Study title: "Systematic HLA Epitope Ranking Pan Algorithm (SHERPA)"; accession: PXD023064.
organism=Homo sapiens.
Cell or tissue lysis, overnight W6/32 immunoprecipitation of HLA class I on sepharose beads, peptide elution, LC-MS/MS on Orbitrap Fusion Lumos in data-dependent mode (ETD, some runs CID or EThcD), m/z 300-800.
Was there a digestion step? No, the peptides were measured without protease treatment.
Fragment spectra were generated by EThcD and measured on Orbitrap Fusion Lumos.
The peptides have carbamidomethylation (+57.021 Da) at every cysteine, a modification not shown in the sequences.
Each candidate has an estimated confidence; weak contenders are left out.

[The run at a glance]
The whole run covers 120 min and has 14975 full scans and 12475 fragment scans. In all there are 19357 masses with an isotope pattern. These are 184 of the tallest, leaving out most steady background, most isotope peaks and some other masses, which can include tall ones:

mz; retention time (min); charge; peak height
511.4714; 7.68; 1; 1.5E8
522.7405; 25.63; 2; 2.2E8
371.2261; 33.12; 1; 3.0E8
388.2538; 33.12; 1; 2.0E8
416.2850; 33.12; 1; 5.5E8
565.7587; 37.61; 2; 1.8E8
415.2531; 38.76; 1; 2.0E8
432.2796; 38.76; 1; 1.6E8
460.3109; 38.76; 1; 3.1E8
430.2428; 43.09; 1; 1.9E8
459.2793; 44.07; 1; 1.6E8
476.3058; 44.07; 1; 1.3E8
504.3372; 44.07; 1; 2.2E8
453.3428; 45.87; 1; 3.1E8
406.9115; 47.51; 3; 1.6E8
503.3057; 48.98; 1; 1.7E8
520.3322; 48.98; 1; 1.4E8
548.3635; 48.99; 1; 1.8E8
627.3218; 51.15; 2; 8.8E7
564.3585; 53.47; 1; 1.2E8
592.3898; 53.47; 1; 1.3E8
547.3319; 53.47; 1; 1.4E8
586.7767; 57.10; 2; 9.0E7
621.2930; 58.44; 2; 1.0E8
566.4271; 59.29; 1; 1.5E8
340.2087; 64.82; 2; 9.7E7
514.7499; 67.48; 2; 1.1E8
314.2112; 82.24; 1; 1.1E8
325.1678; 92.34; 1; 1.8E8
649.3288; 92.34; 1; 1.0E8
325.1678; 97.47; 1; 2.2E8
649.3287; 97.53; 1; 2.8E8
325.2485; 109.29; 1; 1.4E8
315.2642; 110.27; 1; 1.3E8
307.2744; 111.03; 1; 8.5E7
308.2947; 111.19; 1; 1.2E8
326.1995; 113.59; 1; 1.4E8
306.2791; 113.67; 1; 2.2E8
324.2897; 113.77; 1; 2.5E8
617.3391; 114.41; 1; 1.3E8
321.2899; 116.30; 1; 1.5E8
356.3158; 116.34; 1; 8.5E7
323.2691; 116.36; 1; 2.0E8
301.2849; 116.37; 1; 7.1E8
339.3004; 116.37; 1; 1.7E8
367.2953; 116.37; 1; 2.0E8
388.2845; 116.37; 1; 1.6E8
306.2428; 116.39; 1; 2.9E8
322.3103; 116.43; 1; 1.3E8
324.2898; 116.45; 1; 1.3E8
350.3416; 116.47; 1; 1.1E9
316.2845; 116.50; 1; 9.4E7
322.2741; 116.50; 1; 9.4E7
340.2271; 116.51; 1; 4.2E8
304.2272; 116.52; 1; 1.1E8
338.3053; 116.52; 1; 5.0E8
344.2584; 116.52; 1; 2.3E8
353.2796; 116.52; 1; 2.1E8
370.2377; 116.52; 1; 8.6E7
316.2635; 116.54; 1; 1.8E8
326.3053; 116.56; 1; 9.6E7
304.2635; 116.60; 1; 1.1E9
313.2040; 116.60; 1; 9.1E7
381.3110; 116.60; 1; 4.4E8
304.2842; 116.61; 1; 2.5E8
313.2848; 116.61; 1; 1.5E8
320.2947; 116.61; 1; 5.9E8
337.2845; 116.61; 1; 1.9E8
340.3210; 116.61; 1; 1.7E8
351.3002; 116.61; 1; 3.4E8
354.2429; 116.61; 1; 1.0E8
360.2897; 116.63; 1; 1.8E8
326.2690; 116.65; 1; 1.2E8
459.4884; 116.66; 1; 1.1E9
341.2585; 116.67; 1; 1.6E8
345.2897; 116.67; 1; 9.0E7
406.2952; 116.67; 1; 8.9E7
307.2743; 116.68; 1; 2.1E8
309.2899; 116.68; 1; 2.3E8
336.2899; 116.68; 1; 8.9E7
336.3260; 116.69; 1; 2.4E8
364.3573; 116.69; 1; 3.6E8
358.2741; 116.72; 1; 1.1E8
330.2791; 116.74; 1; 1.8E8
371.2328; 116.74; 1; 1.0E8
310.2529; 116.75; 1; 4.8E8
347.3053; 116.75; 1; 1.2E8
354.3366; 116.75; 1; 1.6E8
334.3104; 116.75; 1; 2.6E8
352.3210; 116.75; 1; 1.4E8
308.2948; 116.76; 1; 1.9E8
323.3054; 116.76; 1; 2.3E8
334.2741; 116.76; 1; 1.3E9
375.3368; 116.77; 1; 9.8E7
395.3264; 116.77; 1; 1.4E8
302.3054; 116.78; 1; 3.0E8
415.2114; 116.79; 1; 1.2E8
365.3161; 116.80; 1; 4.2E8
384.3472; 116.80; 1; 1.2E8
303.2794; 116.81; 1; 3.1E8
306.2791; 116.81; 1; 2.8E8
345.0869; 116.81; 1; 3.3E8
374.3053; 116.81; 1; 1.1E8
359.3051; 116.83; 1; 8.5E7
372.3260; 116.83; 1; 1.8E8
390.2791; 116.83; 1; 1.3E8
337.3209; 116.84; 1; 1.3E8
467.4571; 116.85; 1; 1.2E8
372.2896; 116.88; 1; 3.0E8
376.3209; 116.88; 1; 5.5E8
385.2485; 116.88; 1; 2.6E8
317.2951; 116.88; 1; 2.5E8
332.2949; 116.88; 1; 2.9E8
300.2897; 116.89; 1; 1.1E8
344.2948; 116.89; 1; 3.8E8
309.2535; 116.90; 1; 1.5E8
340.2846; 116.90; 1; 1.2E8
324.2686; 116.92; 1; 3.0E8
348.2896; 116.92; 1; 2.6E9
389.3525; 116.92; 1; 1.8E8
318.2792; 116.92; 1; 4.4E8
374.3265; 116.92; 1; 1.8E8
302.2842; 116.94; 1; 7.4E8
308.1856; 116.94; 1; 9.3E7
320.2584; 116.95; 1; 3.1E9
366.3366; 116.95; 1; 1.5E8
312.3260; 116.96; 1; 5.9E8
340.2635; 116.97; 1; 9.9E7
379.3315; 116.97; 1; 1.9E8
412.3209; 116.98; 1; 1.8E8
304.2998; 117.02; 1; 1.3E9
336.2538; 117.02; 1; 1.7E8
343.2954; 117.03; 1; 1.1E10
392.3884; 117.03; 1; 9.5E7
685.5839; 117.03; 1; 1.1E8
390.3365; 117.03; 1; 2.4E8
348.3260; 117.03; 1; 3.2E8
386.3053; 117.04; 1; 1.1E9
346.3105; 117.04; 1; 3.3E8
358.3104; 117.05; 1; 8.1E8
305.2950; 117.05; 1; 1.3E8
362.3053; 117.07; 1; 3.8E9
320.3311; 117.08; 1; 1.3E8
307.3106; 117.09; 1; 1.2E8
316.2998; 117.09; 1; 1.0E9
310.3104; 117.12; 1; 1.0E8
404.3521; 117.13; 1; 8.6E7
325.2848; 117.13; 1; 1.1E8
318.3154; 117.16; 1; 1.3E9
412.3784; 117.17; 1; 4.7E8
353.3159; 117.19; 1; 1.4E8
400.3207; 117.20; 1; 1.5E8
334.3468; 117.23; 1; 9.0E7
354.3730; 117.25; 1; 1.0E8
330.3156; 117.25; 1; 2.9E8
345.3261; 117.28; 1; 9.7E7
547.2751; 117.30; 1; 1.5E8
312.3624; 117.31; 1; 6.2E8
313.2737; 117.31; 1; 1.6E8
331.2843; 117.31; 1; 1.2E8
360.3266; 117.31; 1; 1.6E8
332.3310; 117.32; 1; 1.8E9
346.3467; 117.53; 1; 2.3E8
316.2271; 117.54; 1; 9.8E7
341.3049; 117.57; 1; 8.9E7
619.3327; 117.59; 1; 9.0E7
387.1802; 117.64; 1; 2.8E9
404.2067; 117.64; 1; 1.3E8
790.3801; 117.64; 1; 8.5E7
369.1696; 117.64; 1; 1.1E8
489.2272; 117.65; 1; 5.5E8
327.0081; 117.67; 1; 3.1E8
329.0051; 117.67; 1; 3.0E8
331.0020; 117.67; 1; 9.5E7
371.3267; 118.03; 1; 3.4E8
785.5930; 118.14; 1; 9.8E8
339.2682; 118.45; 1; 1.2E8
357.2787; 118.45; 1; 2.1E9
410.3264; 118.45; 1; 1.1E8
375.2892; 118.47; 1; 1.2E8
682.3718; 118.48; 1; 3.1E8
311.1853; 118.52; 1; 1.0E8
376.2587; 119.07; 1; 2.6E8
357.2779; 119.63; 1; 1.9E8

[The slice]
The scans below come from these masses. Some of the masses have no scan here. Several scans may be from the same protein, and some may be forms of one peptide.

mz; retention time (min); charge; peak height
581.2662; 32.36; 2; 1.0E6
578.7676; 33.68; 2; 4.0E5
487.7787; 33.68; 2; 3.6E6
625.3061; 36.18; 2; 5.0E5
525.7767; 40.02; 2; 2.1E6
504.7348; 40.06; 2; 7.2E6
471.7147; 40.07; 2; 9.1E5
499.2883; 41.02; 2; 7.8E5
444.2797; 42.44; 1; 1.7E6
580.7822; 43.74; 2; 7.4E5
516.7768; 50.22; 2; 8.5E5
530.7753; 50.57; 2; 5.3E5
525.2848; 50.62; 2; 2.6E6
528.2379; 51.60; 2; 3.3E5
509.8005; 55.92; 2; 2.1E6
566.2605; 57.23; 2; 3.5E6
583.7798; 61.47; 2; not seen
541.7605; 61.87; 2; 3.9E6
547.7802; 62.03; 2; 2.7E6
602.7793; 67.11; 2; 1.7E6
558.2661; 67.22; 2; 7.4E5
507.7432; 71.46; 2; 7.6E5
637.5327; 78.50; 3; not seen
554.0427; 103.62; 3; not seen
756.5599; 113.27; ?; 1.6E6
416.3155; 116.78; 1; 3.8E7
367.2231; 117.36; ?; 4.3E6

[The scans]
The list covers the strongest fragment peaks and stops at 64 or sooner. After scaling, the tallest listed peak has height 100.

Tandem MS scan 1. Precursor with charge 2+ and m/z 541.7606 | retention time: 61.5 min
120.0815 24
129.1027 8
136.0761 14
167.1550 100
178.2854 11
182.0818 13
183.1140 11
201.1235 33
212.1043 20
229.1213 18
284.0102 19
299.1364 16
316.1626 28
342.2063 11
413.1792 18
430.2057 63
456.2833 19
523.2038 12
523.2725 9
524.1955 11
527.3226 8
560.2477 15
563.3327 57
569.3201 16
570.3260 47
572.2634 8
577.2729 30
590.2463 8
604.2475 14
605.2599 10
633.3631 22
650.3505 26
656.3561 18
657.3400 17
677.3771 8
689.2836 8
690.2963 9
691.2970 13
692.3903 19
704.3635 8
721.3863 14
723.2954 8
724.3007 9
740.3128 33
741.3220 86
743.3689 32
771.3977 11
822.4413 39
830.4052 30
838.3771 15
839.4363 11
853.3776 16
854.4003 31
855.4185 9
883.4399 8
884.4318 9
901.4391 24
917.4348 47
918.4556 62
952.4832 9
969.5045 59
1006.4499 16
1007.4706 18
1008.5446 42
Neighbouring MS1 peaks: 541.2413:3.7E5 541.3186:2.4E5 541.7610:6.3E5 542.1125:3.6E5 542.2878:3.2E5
Assigned peaks: y1 (182.0818) | y6 (741.3220) | y7 (854.4003) | z7 (838.3771) | b2 (229.1213) | b3 (342.2063) | b8 (901.4391) | c4 (456.2833) | c5 (570.3260) | c7 (771.3977) | c8 (918.4556) | y6-H2O (723.2954) | y6-NH3 (724.3007) | b8-H2O (883.4399) | b8-NH3 (884.4318) | c5-H (569.3201) | a2 (201.1235) | internal PNS (299.1364) | internal PNSN (413.1792) | internal PNSNF (560.2477) | immonium F (120.0815) | immonium Y (136.0761)
Top hit: EVIPNSNFY
Confidence in the match: almost certain, 99%

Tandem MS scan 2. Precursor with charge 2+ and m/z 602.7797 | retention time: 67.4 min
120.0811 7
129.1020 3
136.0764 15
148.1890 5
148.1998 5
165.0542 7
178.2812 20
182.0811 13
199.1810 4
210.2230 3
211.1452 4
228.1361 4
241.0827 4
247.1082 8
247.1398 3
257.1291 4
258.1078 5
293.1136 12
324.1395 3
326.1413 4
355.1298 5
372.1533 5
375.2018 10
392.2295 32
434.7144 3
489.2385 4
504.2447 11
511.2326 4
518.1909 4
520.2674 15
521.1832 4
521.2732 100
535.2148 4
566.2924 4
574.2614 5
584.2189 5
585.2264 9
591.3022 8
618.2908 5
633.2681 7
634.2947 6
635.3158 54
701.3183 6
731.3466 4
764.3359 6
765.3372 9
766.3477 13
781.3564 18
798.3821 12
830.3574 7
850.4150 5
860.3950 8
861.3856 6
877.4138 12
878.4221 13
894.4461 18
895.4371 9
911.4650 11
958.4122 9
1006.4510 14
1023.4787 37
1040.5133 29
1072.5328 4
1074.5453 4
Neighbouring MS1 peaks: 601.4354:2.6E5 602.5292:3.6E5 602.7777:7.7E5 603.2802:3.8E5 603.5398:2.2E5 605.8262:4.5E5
Assigned peaks: y1 (182.0811) | y5 (701.3183) | y6 (830.3574) | y7 (958.4122) | b2 (247.1398) | b3 (375.2018) | b4 (504.2447) | b5 (618.2908) | b6 (781.3564) | b7 (894.4461) | b8 (1023.4787) | c3 (392.2295) | c4 (521.2732) | c5 (635.3158) | c6 (798.3821) | c7 (911.4650) | c8 (1040.5133) | y2-H2O (293.1136) | b6-NH3 (764.3359) | b7-NH3 (877.4138) | b8-NH3 (1006.4510) | c4-H (520.2674) | internal VQ (228.1361) | internal QE (258.1078) | internal QEN (372.1533) | internal QENY (535.2148) | immonium F (120.0811) | immonium Y (136.0764) | b7-NH3 isotope (878.4221)
Top hit: FVQENYLEY
Confidence in the match: almost certain, 99%

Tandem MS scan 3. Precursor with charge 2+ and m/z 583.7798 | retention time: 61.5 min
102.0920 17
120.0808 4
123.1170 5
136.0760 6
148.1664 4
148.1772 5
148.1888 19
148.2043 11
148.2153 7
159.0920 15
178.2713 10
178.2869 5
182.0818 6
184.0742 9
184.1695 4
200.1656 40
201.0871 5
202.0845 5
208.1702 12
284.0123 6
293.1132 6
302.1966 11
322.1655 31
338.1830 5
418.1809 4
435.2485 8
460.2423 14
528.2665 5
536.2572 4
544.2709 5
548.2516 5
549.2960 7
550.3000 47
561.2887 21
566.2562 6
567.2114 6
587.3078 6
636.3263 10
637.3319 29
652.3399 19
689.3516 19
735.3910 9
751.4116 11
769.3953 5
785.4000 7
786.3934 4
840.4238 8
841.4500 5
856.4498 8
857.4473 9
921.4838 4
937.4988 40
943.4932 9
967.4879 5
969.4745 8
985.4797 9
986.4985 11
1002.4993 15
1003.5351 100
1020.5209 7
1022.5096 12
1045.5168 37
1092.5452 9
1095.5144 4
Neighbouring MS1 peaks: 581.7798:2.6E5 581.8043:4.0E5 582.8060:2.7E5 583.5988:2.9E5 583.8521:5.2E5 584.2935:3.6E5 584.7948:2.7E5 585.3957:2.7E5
Assigned peaks: -
Top hit: unassigned

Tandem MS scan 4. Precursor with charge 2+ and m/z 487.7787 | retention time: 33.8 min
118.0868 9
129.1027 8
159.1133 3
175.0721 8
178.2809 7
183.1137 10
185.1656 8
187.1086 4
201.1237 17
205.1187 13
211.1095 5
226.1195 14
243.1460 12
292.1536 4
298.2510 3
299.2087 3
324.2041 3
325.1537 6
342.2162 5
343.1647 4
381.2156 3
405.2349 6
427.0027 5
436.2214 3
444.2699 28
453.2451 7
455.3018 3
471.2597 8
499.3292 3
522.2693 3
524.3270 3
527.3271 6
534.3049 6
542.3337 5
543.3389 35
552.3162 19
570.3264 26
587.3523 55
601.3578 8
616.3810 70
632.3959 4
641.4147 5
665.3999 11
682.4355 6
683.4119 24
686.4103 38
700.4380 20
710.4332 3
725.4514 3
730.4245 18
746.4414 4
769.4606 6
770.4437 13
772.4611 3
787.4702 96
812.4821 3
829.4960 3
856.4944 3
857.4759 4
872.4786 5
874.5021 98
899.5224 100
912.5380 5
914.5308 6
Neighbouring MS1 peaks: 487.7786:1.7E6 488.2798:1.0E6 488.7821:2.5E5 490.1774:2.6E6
Assigned peaks: y1 (118.0868) | y2 (205.1187) | y3 (292.1536) | y4 (405.2349) | y6 (632.3959) | y7 (746.4414) | z6 (616.3810) | z7 (730.4245) | z8 (829.4960) | b3 (343.1647) | b4 (471.2597) | b5 (570.3264) | b6 (683.4119) | b7 (770.4437) | b8 (857.4759) | c5 (587.3523) | c6 (700.4380) | c7 (787.4702) | c8 (874.5021) | y2-H2O (187.1086) | b2-H2O (211.1095) | b3-H2O (325.1537) | b4-H2O (453.2451) | b5-H2O (552.3162) | b6-H2O (665.3999) | a2 (201.1237) | a5 (542.3337) | internal SS (175.0721) | internal NK (243.1460) | internal VNK (342.2162) | internal NKVI (455.3018)
Top hit: EVNKVISSV
Confidence in the match: almost certain, 99%

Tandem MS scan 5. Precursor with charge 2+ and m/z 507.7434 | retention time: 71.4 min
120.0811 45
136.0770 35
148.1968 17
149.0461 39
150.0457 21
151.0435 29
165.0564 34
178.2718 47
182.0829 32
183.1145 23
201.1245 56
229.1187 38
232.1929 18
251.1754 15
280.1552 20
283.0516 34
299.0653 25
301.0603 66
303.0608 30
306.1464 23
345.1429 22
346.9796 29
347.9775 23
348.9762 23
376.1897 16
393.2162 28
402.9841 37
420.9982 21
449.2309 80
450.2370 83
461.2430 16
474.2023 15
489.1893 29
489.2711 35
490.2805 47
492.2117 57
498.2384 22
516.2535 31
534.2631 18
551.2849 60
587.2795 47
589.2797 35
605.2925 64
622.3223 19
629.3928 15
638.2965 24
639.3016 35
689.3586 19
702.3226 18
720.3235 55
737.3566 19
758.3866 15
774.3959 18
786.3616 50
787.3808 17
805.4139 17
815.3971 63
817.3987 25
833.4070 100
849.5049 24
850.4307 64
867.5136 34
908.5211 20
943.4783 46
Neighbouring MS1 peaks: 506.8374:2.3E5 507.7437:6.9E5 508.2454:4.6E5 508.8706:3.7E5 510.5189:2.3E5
Assigned peaks: y1 (182.0829) | y6 (639.3016) | y7 (786.3616) | b2 (229.1187) | b3 (376.1897) | b5 (534.2631) | b6 (605.2925) | b7 (720.3235) | b8 (833.4070) | c3 (393.2162) | c4 (450.2370) | c5 (551.2849) | c6 (622.3223) | c7 (737.3566) | c8 (850.4307) | z2+H (280.1552) | b5-H2O (516.2535) | b6-H2O (587.2795) | b7-H2O (702.3226) | b8-H2O (815.3971) | c4-H (449.2309) | a2 (201.1245) | a8 (805.4139) | internal FGT (306.1464) | internal GTAD (345.1429) | immonium F (120.0811) | immonium Y (136.0770)
Top hit: EVFGTADLY
Confidence in the match: almost certain, 99%

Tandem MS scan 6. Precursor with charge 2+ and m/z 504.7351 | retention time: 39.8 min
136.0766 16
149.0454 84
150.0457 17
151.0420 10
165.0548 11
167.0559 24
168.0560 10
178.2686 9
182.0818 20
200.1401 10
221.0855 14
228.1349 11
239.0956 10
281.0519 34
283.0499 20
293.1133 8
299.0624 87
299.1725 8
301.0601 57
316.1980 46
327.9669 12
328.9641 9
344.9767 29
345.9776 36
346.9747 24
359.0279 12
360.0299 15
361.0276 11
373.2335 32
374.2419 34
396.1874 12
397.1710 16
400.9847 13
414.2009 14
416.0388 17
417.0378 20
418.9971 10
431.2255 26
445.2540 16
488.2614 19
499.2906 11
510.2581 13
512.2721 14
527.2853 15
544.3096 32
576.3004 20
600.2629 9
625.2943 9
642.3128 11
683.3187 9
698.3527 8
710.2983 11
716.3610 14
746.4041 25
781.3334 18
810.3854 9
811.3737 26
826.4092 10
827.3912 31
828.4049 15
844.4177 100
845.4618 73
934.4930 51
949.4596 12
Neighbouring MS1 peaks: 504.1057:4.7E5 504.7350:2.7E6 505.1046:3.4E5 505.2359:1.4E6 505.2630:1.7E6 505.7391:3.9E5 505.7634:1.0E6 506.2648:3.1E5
Assigned peaks: y1 (182.0818) | y6 (710.2983) | y7 (781.3334) | b2 (228.1349) | b3 (299.1725) | b4 (414.2009) | b5 (527.2853) | b6 (642.3128) | b8 (827.3912) | c3 (316.1980) | c4 (431.2255) | c5 (544.3096) | c7 (716.3610) | c8 (844.4177) | y2-NH3 (293.1133) | b4-H2O (396.1874) | b4-NH3 (397.1710) | b5-NH3 (510.2581) | a2 (200.1401) | a5 (499.2906) | immonium Y (136.0766)
Top hit: QVADIDGQY
Confidence in the match: almost certain, 99%

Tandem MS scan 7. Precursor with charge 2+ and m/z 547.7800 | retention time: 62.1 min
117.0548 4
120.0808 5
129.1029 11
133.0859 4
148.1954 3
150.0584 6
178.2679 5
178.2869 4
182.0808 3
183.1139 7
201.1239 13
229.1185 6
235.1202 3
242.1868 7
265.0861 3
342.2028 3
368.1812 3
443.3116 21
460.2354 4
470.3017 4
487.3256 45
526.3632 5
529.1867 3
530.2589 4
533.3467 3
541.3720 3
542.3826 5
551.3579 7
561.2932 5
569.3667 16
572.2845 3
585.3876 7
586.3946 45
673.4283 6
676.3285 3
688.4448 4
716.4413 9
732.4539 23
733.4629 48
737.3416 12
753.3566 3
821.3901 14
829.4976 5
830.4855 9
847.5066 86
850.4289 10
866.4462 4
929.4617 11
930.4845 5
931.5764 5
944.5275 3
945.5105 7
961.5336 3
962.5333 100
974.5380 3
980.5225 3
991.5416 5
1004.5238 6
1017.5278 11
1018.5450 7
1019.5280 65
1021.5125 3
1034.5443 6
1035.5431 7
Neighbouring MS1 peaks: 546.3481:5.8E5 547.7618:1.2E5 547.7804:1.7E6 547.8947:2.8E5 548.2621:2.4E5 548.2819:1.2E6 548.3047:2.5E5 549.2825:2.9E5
Assigned peaks: y1 (150.0584) | y2 (265.0861) | y6 (753.3566) | y7 (866.4462) | z6 (737.3416) | z7 (850.4289) | b2 (229.1185) | b3 (342.2028) | b4 (470.3017) | b5 (569.3667) | b6 (716.4413) | b7 (830.4855) | b8 (945.5105) | c4 (487.3256) | c5 (586.3946) | c6 (733.4629) | c7 (847.5066) | c8 (962.5333) | y6-H2O^2 (368.1812) | b5-H2O (551.3579) | c5-H (585.3876) | c6-H (732.4539) | a2 (201.1239) | a5 (541.3720) | a6 (688.4448) | internal IK (242.1868) | immonium F (120.0808)
Top hit: EVIKVFNDM
Confidence in the match: almost certain, 99%

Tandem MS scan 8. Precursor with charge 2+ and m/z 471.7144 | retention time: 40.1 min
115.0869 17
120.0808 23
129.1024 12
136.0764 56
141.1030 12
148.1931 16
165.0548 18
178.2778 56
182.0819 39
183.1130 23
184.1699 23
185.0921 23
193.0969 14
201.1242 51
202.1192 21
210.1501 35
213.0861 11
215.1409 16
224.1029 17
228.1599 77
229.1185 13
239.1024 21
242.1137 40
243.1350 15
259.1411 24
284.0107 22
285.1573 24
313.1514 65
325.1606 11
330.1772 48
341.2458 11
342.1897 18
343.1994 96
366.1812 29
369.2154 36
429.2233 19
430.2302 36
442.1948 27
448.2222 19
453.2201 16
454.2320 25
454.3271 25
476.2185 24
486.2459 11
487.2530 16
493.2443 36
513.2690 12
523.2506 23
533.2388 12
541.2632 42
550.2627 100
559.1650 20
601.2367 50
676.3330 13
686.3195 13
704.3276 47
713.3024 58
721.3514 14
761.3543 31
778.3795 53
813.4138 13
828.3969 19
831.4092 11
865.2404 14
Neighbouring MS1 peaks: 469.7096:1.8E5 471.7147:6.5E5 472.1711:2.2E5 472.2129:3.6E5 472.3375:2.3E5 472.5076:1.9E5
Assigned peaks: y1 (182.0819) | y2 (239.1024) | z6 (601.2367) | b2 (229.1185) | b6 (541.2632) | b7 (704.3276) | b8 (761.3543) | c3 (343.1994) | c4 (430.2302) | c5 (487.2530) | c7 (721.3514) | c8 (778.3795) | b6-H2O (523.2506) | b7-H2O (686.3195) | c3-H (342.1897) | c4-H (429.2233) | c5-H (486.2459) | a2 (201.1242) | a6 (513.2690) | a7 (676.3330) | internal PSG-H2O (224.1029) | internal PSG (242.1137) | internal PSGA (313.1514) | internal PSGAY (476.2185) | internal PSGAYG (533.2388) | immonium Y (136.0764)
Top hit: EVPSGAYGY
Confidence in the match: almost certain, 99%

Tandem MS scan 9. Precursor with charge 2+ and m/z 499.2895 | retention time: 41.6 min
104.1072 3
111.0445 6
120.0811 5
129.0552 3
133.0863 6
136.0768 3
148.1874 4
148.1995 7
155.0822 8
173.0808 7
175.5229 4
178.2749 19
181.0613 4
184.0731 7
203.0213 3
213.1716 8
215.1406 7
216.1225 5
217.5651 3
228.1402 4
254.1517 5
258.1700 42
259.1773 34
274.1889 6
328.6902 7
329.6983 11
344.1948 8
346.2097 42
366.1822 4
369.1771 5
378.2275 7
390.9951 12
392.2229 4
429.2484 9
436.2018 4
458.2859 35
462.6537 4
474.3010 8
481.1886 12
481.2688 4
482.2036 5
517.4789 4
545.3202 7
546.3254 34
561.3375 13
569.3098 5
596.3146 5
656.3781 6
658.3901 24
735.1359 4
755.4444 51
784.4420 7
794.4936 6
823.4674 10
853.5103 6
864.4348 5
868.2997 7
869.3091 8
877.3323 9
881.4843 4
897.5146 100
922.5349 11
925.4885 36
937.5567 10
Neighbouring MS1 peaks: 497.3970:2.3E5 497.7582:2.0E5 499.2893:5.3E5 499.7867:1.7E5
Assigned peaks: y2 (274.1889) | y4 (474.3010) | y5 (561.3375) | y6 (658.3901) | y6^2 (329.6983) | y7 (755.4444) | y7^2 (378.2275) | z2 (258.1700) | z4 (458.2859) | z5 (545.3202) | c8 (897.5146) | y3-NH3 (344.1948) | z2+H (259.1773) | z3+H (346.2097) | z5+H (546.3254) | a2 (215.1406)
Top hit: EIPPSISRV
Confidence in the match: almost certain, 99%

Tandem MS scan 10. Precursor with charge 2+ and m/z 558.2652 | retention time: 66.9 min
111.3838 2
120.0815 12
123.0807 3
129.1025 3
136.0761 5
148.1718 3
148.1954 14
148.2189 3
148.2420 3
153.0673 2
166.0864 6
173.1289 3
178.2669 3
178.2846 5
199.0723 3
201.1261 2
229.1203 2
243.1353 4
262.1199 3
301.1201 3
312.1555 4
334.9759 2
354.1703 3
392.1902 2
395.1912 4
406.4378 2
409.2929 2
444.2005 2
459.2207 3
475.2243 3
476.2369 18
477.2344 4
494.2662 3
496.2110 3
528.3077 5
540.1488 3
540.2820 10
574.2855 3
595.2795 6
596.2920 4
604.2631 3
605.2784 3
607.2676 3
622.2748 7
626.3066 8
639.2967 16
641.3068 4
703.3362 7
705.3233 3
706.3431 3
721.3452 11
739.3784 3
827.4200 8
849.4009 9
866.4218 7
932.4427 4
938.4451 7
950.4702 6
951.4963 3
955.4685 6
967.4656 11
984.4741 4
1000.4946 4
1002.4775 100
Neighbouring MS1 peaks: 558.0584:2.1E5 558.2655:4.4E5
Assigned peaks: y1 (166.0864) | y3 (395.1912) | y4 (494.2662) | z5 (641.3068) | b5 (622.2748) | b6 (721.3452) | b7 (849.4009) | c4 (476.2369) | c5 (639.2967) | c7 (866.4218) | c8 (967.4656) | y4-NH3 (477.2344) | b2-H2O (199.0723) | b3-H2O (312.1555) | b5-H2O (604.2631) | b6-H2O (703.3362) | b8-H2O (932.4427) | immonium F (120.0815) | immonium Y (136.0761)
Top hit: ESIEYVQTF
Confidence in the match: almost certain, 99%

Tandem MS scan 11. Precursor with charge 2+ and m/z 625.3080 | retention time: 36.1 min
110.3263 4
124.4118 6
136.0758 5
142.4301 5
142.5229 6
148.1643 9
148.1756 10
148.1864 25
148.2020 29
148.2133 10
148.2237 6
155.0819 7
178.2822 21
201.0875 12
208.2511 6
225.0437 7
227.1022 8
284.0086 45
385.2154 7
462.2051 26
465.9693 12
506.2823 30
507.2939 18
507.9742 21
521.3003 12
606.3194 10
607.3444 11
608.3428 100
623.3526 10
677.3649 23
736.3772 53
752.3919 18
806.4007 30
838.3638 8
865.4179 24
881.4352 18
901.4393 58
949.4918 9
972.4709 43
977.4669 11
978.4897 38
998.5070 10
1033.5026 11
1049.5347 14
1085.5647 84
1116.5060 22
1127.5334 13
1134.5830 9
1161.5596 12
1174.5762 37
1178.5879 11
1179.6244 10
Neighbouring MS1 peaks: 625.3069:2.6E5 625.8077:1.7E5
Assigned peaks: y5 (623.3526) | y6 (752.3919) | y7 (881.4352) | y8 (978.4897) | y9 (1049.5347) | z4 (506.2823) | z5 (607.3444) | z6 (736.3772) | z7 (865.4179) | z9 (1033.5026) | b2 (201.0875) | c8 (901.4393) | c9 (972.4709) | c10 (1085.5647) | y5-NH3 (606.3194) | z4+H (507.2939) | z5+H (608.3428) | internal PE (227.1022) | immonium Y (136.0758)
Top hit: EAAPEETRALY
Confidence in the match: almost certain, 99%

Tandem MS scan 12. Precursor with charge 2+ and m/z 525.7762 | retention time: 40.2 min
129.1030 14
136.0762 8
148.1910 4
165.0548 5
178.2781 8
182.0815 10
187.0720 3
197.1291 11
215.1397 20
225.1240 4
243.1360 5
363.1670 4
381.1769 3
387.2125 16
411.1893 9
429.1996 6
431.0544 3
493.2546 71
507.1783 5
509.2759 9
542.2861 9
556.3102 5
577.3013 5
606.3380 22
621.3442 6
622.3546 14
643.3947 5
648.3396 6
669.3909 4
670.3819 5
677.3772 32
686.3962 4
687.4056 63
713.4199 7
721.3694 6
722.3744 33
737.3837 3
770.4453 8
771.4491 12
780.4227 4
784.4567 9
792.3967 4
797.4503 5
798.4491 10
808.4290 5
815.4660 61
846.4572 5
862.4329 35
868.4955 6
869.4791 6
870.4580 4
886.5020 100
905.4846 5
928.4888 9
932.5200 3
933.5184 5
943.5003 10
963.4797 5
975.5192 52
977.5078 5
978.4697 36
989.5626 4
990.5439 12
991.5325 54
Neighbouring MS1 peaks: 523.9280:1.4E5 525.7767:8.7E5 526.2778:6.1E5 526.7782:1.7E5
Assigned peaks: y1 (182.0815) | y3 (381.1769) | y4 (509.2759) | y5 (622.3546) | y6 (737.3837) | y7 (808.4290) | z4 (493.2546) | z5 (606.3380) | z6 (721.3694) | z7 (792.3967) | z8 (905.4846) | b2 (243.1360) | b4 (429.1996) | b5 (542.2861) | b6 (670.3819) | b7 (798.4491) | b8 (869.4791) | c6 (687.4056) | c7 (815.4660) | c8 (886.5020) | y3-H2O (363.1670) | z6+H (722.3744) | b2-H2O (225.1240) | b4-H2O (411.1893) | b7-H2O (780.4227) | c6-H (686.3962) | a2 (215.1397) | a7 (770.4453) | internal AD (187.0720) | immonium Y (136.0762)
Top hit: ELADIKQAY
Confidence in the match: almost certain, 99%

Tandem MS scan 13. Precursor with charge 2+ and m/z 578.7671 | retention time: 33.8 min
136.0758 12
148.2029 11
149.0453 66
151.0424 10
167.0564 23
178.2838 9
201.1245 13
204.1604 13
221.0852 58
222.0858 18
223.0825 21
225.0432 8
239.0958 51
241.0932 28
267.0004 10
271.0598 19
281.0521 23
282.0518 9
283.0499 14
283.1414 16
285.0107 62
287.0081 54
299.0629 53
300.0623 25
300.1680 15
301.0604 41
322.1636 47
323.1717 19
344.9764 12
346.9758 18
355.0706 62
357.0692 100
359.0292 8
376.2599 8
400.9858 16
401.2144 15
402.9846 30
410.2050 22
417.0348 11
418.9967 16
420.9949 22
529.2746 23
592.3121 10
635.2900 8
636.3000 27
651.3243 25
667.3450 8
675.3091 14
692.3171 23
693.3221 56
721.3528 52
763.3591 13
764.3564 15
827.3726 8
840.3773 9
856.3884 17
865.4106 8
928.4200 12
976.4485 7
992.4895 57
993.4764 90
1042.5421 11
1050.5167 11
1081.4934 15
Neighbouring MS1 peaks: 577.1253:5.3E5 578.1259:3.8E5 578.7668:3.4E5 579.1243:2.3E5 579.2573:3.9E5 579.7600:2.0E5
Assigned peaks: y5 (667.3450) | y6 (827.3726) | y7 (928.4200) | z2 (322.1636) | z5 (651.3243) | c8 (992.4895) | z2+H (323.1717) | z3+H (410.2050) | a2 (201.1245) | immonium Y (136.0758)
Top hit: EVTCEISRY
Confidence in the match: highly likely, 90%

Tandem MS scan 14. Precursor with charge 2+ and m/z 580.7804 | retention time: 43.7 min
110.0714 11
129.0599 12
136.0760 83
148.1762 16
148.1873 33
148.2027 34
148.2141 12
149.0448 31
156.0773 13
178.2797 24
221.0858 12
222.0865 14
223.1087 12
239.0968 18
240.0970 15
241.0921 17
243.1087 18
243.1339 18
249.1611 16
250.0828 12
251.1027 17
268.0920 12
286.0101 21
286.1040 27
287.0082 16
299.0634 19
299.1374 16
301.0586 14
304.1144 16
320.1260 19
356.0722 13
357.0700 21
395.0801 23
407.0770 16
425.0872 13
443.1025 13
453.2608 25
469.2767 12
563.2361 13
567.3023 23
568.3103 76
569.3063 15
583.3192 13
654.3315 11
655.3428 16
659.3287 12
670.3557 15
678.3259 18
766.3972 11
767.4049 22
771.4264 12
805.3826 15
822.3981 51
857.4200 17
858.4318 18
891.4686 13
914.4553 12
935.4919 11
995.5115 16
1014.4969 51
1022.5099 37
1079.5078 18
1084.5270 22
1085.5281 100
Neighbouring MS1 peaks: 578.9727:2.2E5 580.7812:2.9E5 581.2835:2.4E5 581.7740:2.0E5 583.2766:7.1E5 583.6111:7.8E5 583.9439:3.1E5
Assigned peaks: y1 (156.0773) | y2 (243.1087) | y4 (469.2767) | y5 (583.3192) | y6 (670.3557) | y7 (767.4049) | z4 (453.2608) | z5 (567.3023) | z6 (654.3315) | z8 (914.4553) | b7 (805.3826) | c7 (822.3981) | c8 (935.4919) | c9 (1022.5099) | y9-NH3 (1014.4969) | z5+H (568.3103) | z6+H (655.3428) | internal PSN (299.1374) | immonium H (110.0714) | immonium Y (136.0760)
Top hit: ETYPSNILSH
Confidence in the match: almost certain, 99%

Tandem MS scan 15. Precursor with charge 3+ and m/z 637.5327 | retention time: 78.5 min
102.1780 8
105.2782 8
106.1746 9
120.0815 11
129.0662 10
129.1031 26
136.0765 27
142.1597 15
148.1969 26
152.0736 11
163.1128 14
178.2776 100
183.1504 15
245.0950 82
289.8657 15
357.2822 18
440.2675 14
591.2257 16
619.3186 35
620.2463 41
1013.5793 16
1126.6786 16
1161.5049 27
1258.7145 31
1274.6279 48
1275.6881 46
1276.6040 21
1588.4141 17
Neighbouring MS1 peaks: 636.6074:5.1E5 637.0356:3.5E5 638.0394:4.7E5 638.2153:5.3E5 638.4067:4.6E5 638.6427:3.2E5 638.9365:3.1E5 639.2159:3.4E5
Assigned peaks: -
Top hit: no peptide assigned

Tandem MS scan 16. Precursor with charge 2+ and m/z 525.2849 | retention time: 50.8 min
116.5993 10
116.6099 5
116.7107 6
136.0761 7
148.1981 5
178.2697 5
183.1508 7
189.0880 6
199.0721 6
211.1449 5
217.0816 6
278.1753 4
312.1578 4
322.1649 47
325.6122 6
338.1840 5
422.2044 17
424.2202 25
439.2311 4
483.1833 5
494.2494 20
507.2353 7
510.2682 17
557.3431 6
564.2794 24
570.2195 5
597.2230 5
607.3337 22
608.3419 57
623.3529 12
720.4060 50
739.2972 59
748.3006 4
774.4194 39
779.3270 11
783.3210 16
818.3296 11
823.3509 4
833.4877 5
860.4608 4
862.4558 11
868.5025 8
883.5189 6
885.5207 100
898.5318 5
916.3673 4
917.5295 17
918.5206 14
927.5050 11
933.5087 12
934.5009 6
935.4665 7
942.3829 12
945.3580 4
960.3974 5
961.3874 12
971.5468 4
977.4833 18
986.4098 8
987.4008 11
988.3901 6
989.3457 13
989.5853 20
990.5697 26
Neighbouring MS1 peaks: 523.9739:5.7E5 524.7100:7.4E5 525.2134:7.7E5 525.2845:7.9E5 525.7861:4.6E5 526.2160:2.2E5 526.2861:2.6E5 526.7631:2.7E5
Assigned peaks: y2 (338.1840) | y3 (439.2311) | y4 (510.2682) | y5 (623.3529) | y6 (720.4060) | y7 (833.4877) | z2 (322.1649) | z4 (494.2494) | z5 (607.3337) | z8 (918.5206) | b2 (217.0816) | c8 (885.5207) | y3-NH3 (422.2044) | z3+H (424.2202) | z5+H (608.3419) | b2-H2O (199.0721) | b3-H2O (312.1578) | a2 (189.0880) | immonium Y (136.0761)
Top hit: DTLPLATRY
Confidence in the match: almost certain, 99%

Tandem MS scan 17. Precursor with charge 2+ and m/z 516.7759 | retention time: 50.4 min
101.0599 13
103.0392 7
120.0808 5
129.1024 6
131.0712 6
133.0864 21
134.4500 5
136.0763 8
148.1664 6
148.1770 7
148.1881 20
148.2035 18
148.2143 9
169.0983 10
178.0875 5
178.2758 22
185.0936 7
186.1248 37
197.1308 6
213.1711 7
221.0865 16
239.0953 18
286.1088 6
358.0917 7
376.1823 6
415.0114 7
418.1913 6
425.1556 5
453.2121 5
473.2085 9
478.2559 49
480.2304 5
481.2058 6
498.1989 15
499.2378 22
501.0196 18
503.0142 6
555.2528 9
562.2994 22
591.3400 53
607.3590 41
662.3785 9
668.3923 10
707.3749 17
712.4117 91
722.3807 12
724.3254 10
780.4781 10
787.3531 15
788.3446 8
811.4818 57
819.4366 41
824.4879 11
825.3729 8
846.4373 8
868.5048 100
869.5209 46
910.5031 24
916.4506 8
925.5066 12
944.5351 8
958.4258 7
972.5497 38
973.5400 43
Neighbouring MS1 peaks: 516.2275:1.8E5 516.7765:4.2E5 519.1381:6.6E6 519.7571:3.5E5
Assigned peaks: y5 (607.3590) | y6 (722.3807) | y7 (819.4366) | z4 (478.2559) | z5 (591.3400) | c6 (712.4117) | c7 (811.4818) | c8 (868.5048) | z6+H (707.3749) | a2 (186.1248) | internal VP (197.1308) | immonium Y (136.0763)
Top hit: NVPDIRVGY
Confidence in the match: almost certain, 99%

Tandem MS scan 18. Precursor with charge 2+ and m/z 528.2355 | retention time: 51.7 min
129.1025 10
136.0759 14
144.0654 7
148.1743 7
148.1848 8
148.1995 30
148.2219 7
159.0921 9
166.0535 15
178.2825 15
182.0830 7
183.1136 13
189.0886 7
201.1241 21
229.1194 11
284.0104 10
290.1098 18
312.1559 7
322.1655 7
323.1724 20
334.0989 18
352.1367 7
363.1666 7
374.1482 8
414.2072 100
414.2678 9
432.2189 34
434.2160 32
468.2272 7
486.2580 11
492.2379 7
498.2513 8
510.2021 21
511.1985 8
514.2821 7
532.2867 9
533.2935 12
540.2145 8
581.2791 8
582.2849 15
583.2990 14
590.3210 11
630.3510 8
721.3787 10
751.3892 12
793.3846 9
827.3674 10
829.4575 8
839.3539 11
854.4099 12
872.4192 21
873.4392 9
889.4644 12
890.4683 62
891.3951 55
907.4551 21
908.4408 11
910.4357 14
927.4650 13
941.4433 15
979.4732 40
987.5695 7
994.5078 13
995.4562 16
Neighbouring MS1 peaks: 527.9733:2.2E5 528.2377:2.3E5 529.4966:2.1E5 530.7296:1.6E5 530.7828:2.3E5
Assigned peaks: y1 (166.0535) | y2 (352.1367) | y4 (540.2145) | y7 (827.3674) | b2 (229.1194) | c5 (533.2935) | c7 (721.3787) | c8 (907.4551) | b3-H2O (312.1559) | b5-H2O (498.2513) | b8-H2O (872.4192) | c5-H (532.2867) | a2 (201.1241) | immonium W (159.0921)
Top hit: EVTSVTSWM[Oxidation]
Confidence in the match: highly likely, 90%

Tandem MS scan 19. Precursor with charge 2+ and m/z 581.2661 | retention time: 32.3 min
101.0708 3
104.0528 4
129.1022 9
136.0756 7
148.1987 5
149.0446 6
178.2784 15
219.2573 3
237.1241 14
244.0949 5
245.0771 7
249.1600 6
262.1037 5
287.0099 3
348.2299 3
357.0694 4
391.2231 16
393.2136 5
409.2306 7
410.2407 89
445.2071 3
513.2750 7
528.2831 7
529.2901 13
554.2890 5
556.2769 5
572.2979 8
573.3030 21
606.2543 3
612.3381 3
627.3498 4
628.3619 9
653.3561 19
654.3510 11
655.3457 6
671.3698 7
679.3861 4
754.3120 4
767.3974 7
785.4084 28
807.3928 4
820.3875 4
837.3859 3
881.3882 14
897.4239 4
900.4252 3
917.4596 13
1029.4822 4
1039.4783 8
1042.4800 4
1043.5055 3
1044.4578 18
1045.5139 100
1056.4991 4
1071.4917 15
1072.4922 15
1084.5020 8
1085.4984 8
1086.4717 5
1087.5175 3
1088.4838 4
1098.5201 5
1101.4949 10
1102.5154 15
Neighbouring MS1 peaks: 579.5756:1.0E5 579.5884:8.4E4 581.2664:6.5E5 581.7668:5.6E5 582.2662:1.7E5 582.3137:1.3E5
Assigned peaks: y2 (262.1037) | y5 (606.2543) | z7 (881.3882) | z8 (1044.4578) | b3 (393.2136) | b4 (556.2769) | b5 (655.3457) | b7 (900.4252) | c3 (410.2407) | c4 (573.3030) | c7 (917.4596) | c8 (1045.5139) | y2-H2O (244.0949) | y2-NH3 (245.0771) | z6+H (754.3120) | c3-H (409.2306) | c4-H (572.2979) | c6-H (785.4084) | a2 (237.1241) | a4 (528.2831) | a5 (627.3498) | immonium Q (101.0708) | immonium M (104.0528) | immonium Y (136.0756)
Top hit: TYKYVNMQD
Confidence in the match: almost certain, 99%

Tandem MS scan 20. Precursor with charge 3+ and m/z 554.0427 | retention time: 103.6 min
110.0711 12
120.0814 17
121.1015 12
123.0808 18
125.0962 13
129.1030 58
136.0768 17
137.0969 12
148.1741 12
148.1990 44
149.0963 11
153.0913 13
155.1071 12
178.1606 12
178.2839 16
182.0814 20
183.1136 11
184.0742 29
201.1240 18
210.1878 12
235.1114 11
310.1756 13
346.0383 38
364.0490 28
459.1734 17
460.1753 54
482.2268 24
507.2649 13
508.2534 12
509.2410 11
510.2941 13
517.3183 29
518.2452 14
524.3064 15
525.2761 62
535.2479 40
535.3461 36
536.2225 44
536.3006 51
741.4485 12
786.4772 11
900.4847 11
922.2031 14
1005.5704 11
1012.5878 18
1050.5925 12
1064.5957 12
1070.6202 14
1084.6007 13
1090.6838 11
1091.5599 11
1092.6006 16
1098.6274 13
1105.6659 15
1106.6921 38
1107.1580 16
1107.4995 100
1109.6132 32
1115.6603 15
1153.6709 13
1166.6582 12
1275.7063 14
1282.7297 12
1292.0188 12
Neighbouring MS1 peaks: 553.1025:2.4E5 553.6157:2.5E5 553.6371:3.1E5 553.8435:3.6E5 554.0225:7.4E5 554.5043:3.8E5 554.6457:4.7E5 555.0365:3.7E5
Assigned peaks: -
Top hit: unidentified

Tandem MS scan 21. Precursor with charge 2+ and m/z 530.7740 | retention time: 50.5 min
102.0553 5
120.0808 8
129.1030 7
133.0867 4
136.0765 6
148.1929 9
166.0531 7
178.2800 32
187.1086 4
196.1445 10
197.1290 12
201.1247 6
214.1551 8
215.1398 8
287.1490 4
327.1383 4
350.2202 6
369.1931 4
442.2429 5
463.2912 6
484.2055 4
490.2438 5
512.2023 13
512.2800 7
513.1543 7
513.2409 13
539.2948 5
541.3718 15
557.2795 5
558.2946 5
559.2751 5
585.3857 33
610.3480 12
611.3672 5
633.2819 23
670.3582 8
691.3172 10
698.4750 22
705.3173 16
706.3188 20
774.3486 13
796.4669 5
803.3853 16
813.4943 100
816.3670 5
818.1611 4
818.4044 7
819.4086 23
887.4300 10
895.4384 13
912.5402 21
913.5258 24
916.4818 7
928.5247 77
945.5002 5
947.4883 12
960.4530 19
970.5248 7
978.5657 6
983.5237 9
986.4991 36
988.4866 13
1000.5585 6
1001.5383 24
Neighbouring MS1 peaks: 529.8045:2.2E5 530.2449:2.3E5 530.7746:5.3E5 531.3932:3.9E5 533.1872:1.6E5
Assigned peaks: y6 (706.3188) | y7 (819.4086) | z5 (633.2819) | z7 (803.3853) | z8 (916.4818) | b7 (796.4669) | c5 (585.3857) | c6 (698.4750) | c7 (813.4943) | c8 (928.5247) | a2 (214.1551) | internal GRID (442.2429)
Top hit: QIIGRIDDM
Confidence in the match: almost certain, 99%

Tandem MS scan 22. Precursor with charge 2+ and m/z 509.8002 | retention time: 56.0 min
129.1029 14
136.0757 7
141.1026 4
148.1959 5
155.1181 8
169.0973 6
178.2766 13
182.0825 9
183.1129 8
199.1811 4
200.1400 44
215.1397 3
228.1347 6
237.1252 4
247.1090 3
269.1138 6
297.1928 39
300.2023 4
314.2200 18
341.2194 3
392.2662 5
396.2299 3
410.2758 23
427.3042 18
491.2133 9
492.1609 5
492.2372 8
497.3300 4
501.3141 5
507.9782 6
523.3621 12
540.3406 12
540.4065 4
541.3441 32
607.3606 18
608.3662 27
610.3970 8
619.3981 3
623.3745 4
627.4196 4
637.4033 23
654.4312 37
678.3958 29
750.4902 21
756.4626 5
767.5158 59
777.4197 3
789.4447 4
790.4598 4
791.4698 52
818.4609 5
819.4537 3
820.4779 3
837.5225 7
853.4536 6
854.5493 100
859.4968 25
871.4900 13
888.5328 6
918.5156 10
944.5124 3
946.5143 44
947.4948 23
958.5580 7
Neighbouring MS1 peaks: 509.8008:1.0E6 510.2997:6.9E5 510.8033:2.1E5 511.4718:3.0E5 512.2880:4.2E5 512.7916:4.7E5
Assigned peaks: y1 (182.0825) | y2 (269.1138) | y5 (623.3745) | y7 (791.4698) | z5 (607.3606) | z6 (678.3958) | z8 (888.5328) | b2 (228.1347) | b4 (396.2299) | b6 (637.4033) | b7 (750.4902) | b8 (837.5225) | c5 (541.3441) | c6 (654.4312) | c7 (767.5158) | c8 (854.5493) | z5+H (608.3662) | b6-H2O (619.3981) | c5-H (540.3406) | a2 (200.1400) | a3 (297.1928) | internal PA-CO (141.1026) | internal PA (169.0973) | internal IPAK (410.2758) | internal PAKIL (523.3621) | internal PAKILS (610.3970) | immonium Y (136.0757)
Top hit: NIPAKILSY
Confidence in the match: almost certain, 99%

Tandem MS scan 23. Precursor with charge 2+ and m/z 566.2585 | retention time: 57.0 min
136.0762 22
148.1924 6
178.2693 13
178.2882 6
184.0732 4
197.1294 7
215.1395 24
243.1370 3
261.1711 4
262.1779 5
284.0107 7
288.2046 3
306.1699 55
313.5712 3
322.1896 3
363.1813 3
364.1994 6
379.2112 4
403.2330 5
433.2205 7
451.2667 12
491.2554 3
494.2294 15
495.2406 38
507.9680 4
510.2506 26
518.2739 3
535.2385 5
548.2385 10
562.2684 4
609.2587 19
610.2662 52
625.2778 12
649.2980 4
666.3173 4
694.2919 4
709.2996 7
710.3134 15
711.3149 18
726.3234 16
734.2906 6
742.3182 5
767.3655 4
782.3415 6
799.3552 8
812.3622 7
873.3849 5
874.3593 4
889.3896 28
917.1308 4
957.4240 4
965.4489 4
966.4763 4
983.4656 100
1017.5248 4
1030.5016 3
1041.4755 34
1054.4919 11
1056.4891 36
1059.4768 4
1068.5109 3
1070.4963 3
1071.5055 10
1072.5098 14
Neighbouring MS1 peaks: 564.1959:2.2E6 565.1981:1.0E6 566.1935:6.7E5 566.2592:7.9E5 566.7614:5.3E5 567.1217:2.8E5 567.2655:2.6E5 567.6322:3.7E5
Assigned peaks: y2 (322.1896) | y3 (379.2112) | y4 (510.2506) | y5 (625.2778) | y6 (726.3234) | y7 (889.3896) | z2 (306.1699) | z4 (494.2294) | z5 (609.2587) | z6 (710.3134) | z7 (873.3849) | b2 (243.1370) | c8 (983.4656) | y6-NH3 (709.2996) | z3+H (364.1994) | z4+H (495.2406) | z5+H (610.2662) | z6+H (711.3149) | a2 (215.1395) | immonium Y (136.0762)
Top hit: EIYTDMGRF
Confidence in the match: almost certain, 99%

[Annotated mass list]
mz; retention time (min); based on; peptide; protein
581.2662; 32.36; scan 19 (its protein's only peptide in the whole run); TYKYVNMQD; NDUFS8 (rests on one peptide)
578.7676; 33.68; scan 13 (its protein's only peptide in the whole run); EVTCEISRY; TAPBPL (rests on one peptide)
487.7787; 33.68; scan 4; EVNKVISSV; USP9X
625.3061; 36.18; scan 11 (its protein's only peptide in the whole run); EAAPEETRALY; RECQL4 (rests on one peptide)
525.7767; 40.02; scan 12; ELADIKQAY; DNAJC9
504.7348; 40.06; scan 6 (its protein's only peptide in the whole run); QVADIDGQY; CTNNB1 (rests on one peptide)
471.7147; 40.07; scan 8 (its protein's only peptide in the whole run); EVPSGAYGY; WBP2 (rests on one peptide)
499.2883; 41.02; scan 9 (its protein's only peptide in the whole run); EIPPSISRV; BRWD1 (rests on one peptide)
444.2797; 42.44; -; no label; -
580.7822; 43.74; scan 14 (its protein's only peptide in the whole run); ETYPSNILSH; CPAP (rests on one peptide)
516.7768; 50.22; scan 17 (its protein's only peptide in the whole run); NVPDIRVGY; AMPD2 (rests on one peptide)
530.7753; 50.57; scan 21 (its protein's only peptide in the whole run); QIIGRIDDM; HSBP1 (rests on one peptide)
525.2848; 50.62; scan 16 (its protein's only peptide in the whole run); DTLPLATRY; PWP2 (rests on one peptide)
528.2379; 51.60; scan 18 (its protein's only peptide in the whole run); EVTSVTSWM[Oxidation]; SNX14 (rests on one peptide)
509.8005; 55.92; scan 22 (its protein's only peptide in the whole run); NIPAKILSY; TOP1 (rests on one peptide)
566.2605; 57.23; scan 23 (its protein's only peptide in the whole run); EIYTDMGRF; NAPA (rests on one peptide)
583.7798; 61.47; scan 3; no label; -
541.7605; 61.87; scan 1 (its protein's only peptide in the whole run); EVIPNSNFY; SMC4 (rests on one peptide)
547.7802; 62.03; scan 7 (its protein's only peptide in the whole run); EVIKVFNDM; CFL2 (rests on one peptide)
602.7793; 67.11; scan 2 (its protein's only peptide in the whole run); FVQENYLEY; MAGEA3 (or a close relative) (rests on one peptide)
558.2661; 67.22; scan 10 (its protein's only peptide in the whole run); ESIEYVQTF; PPP4R3B (or a close relative) (rests on one peptide)
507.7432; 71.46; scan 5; EVFGTADLY; DNAJC9
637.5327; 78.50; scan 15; no label; -
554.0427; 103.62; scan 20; no label; -
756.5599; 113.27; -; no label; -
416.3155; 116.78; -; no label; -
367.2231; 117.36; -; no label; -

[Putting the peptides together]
- Scans 5 and 12: 2 peptides of DnaJ homolog subfamily C member 9 (DNAJC9, Q8WXX5). These scans cover residues 9-17 and 126-134 of its 260 residues.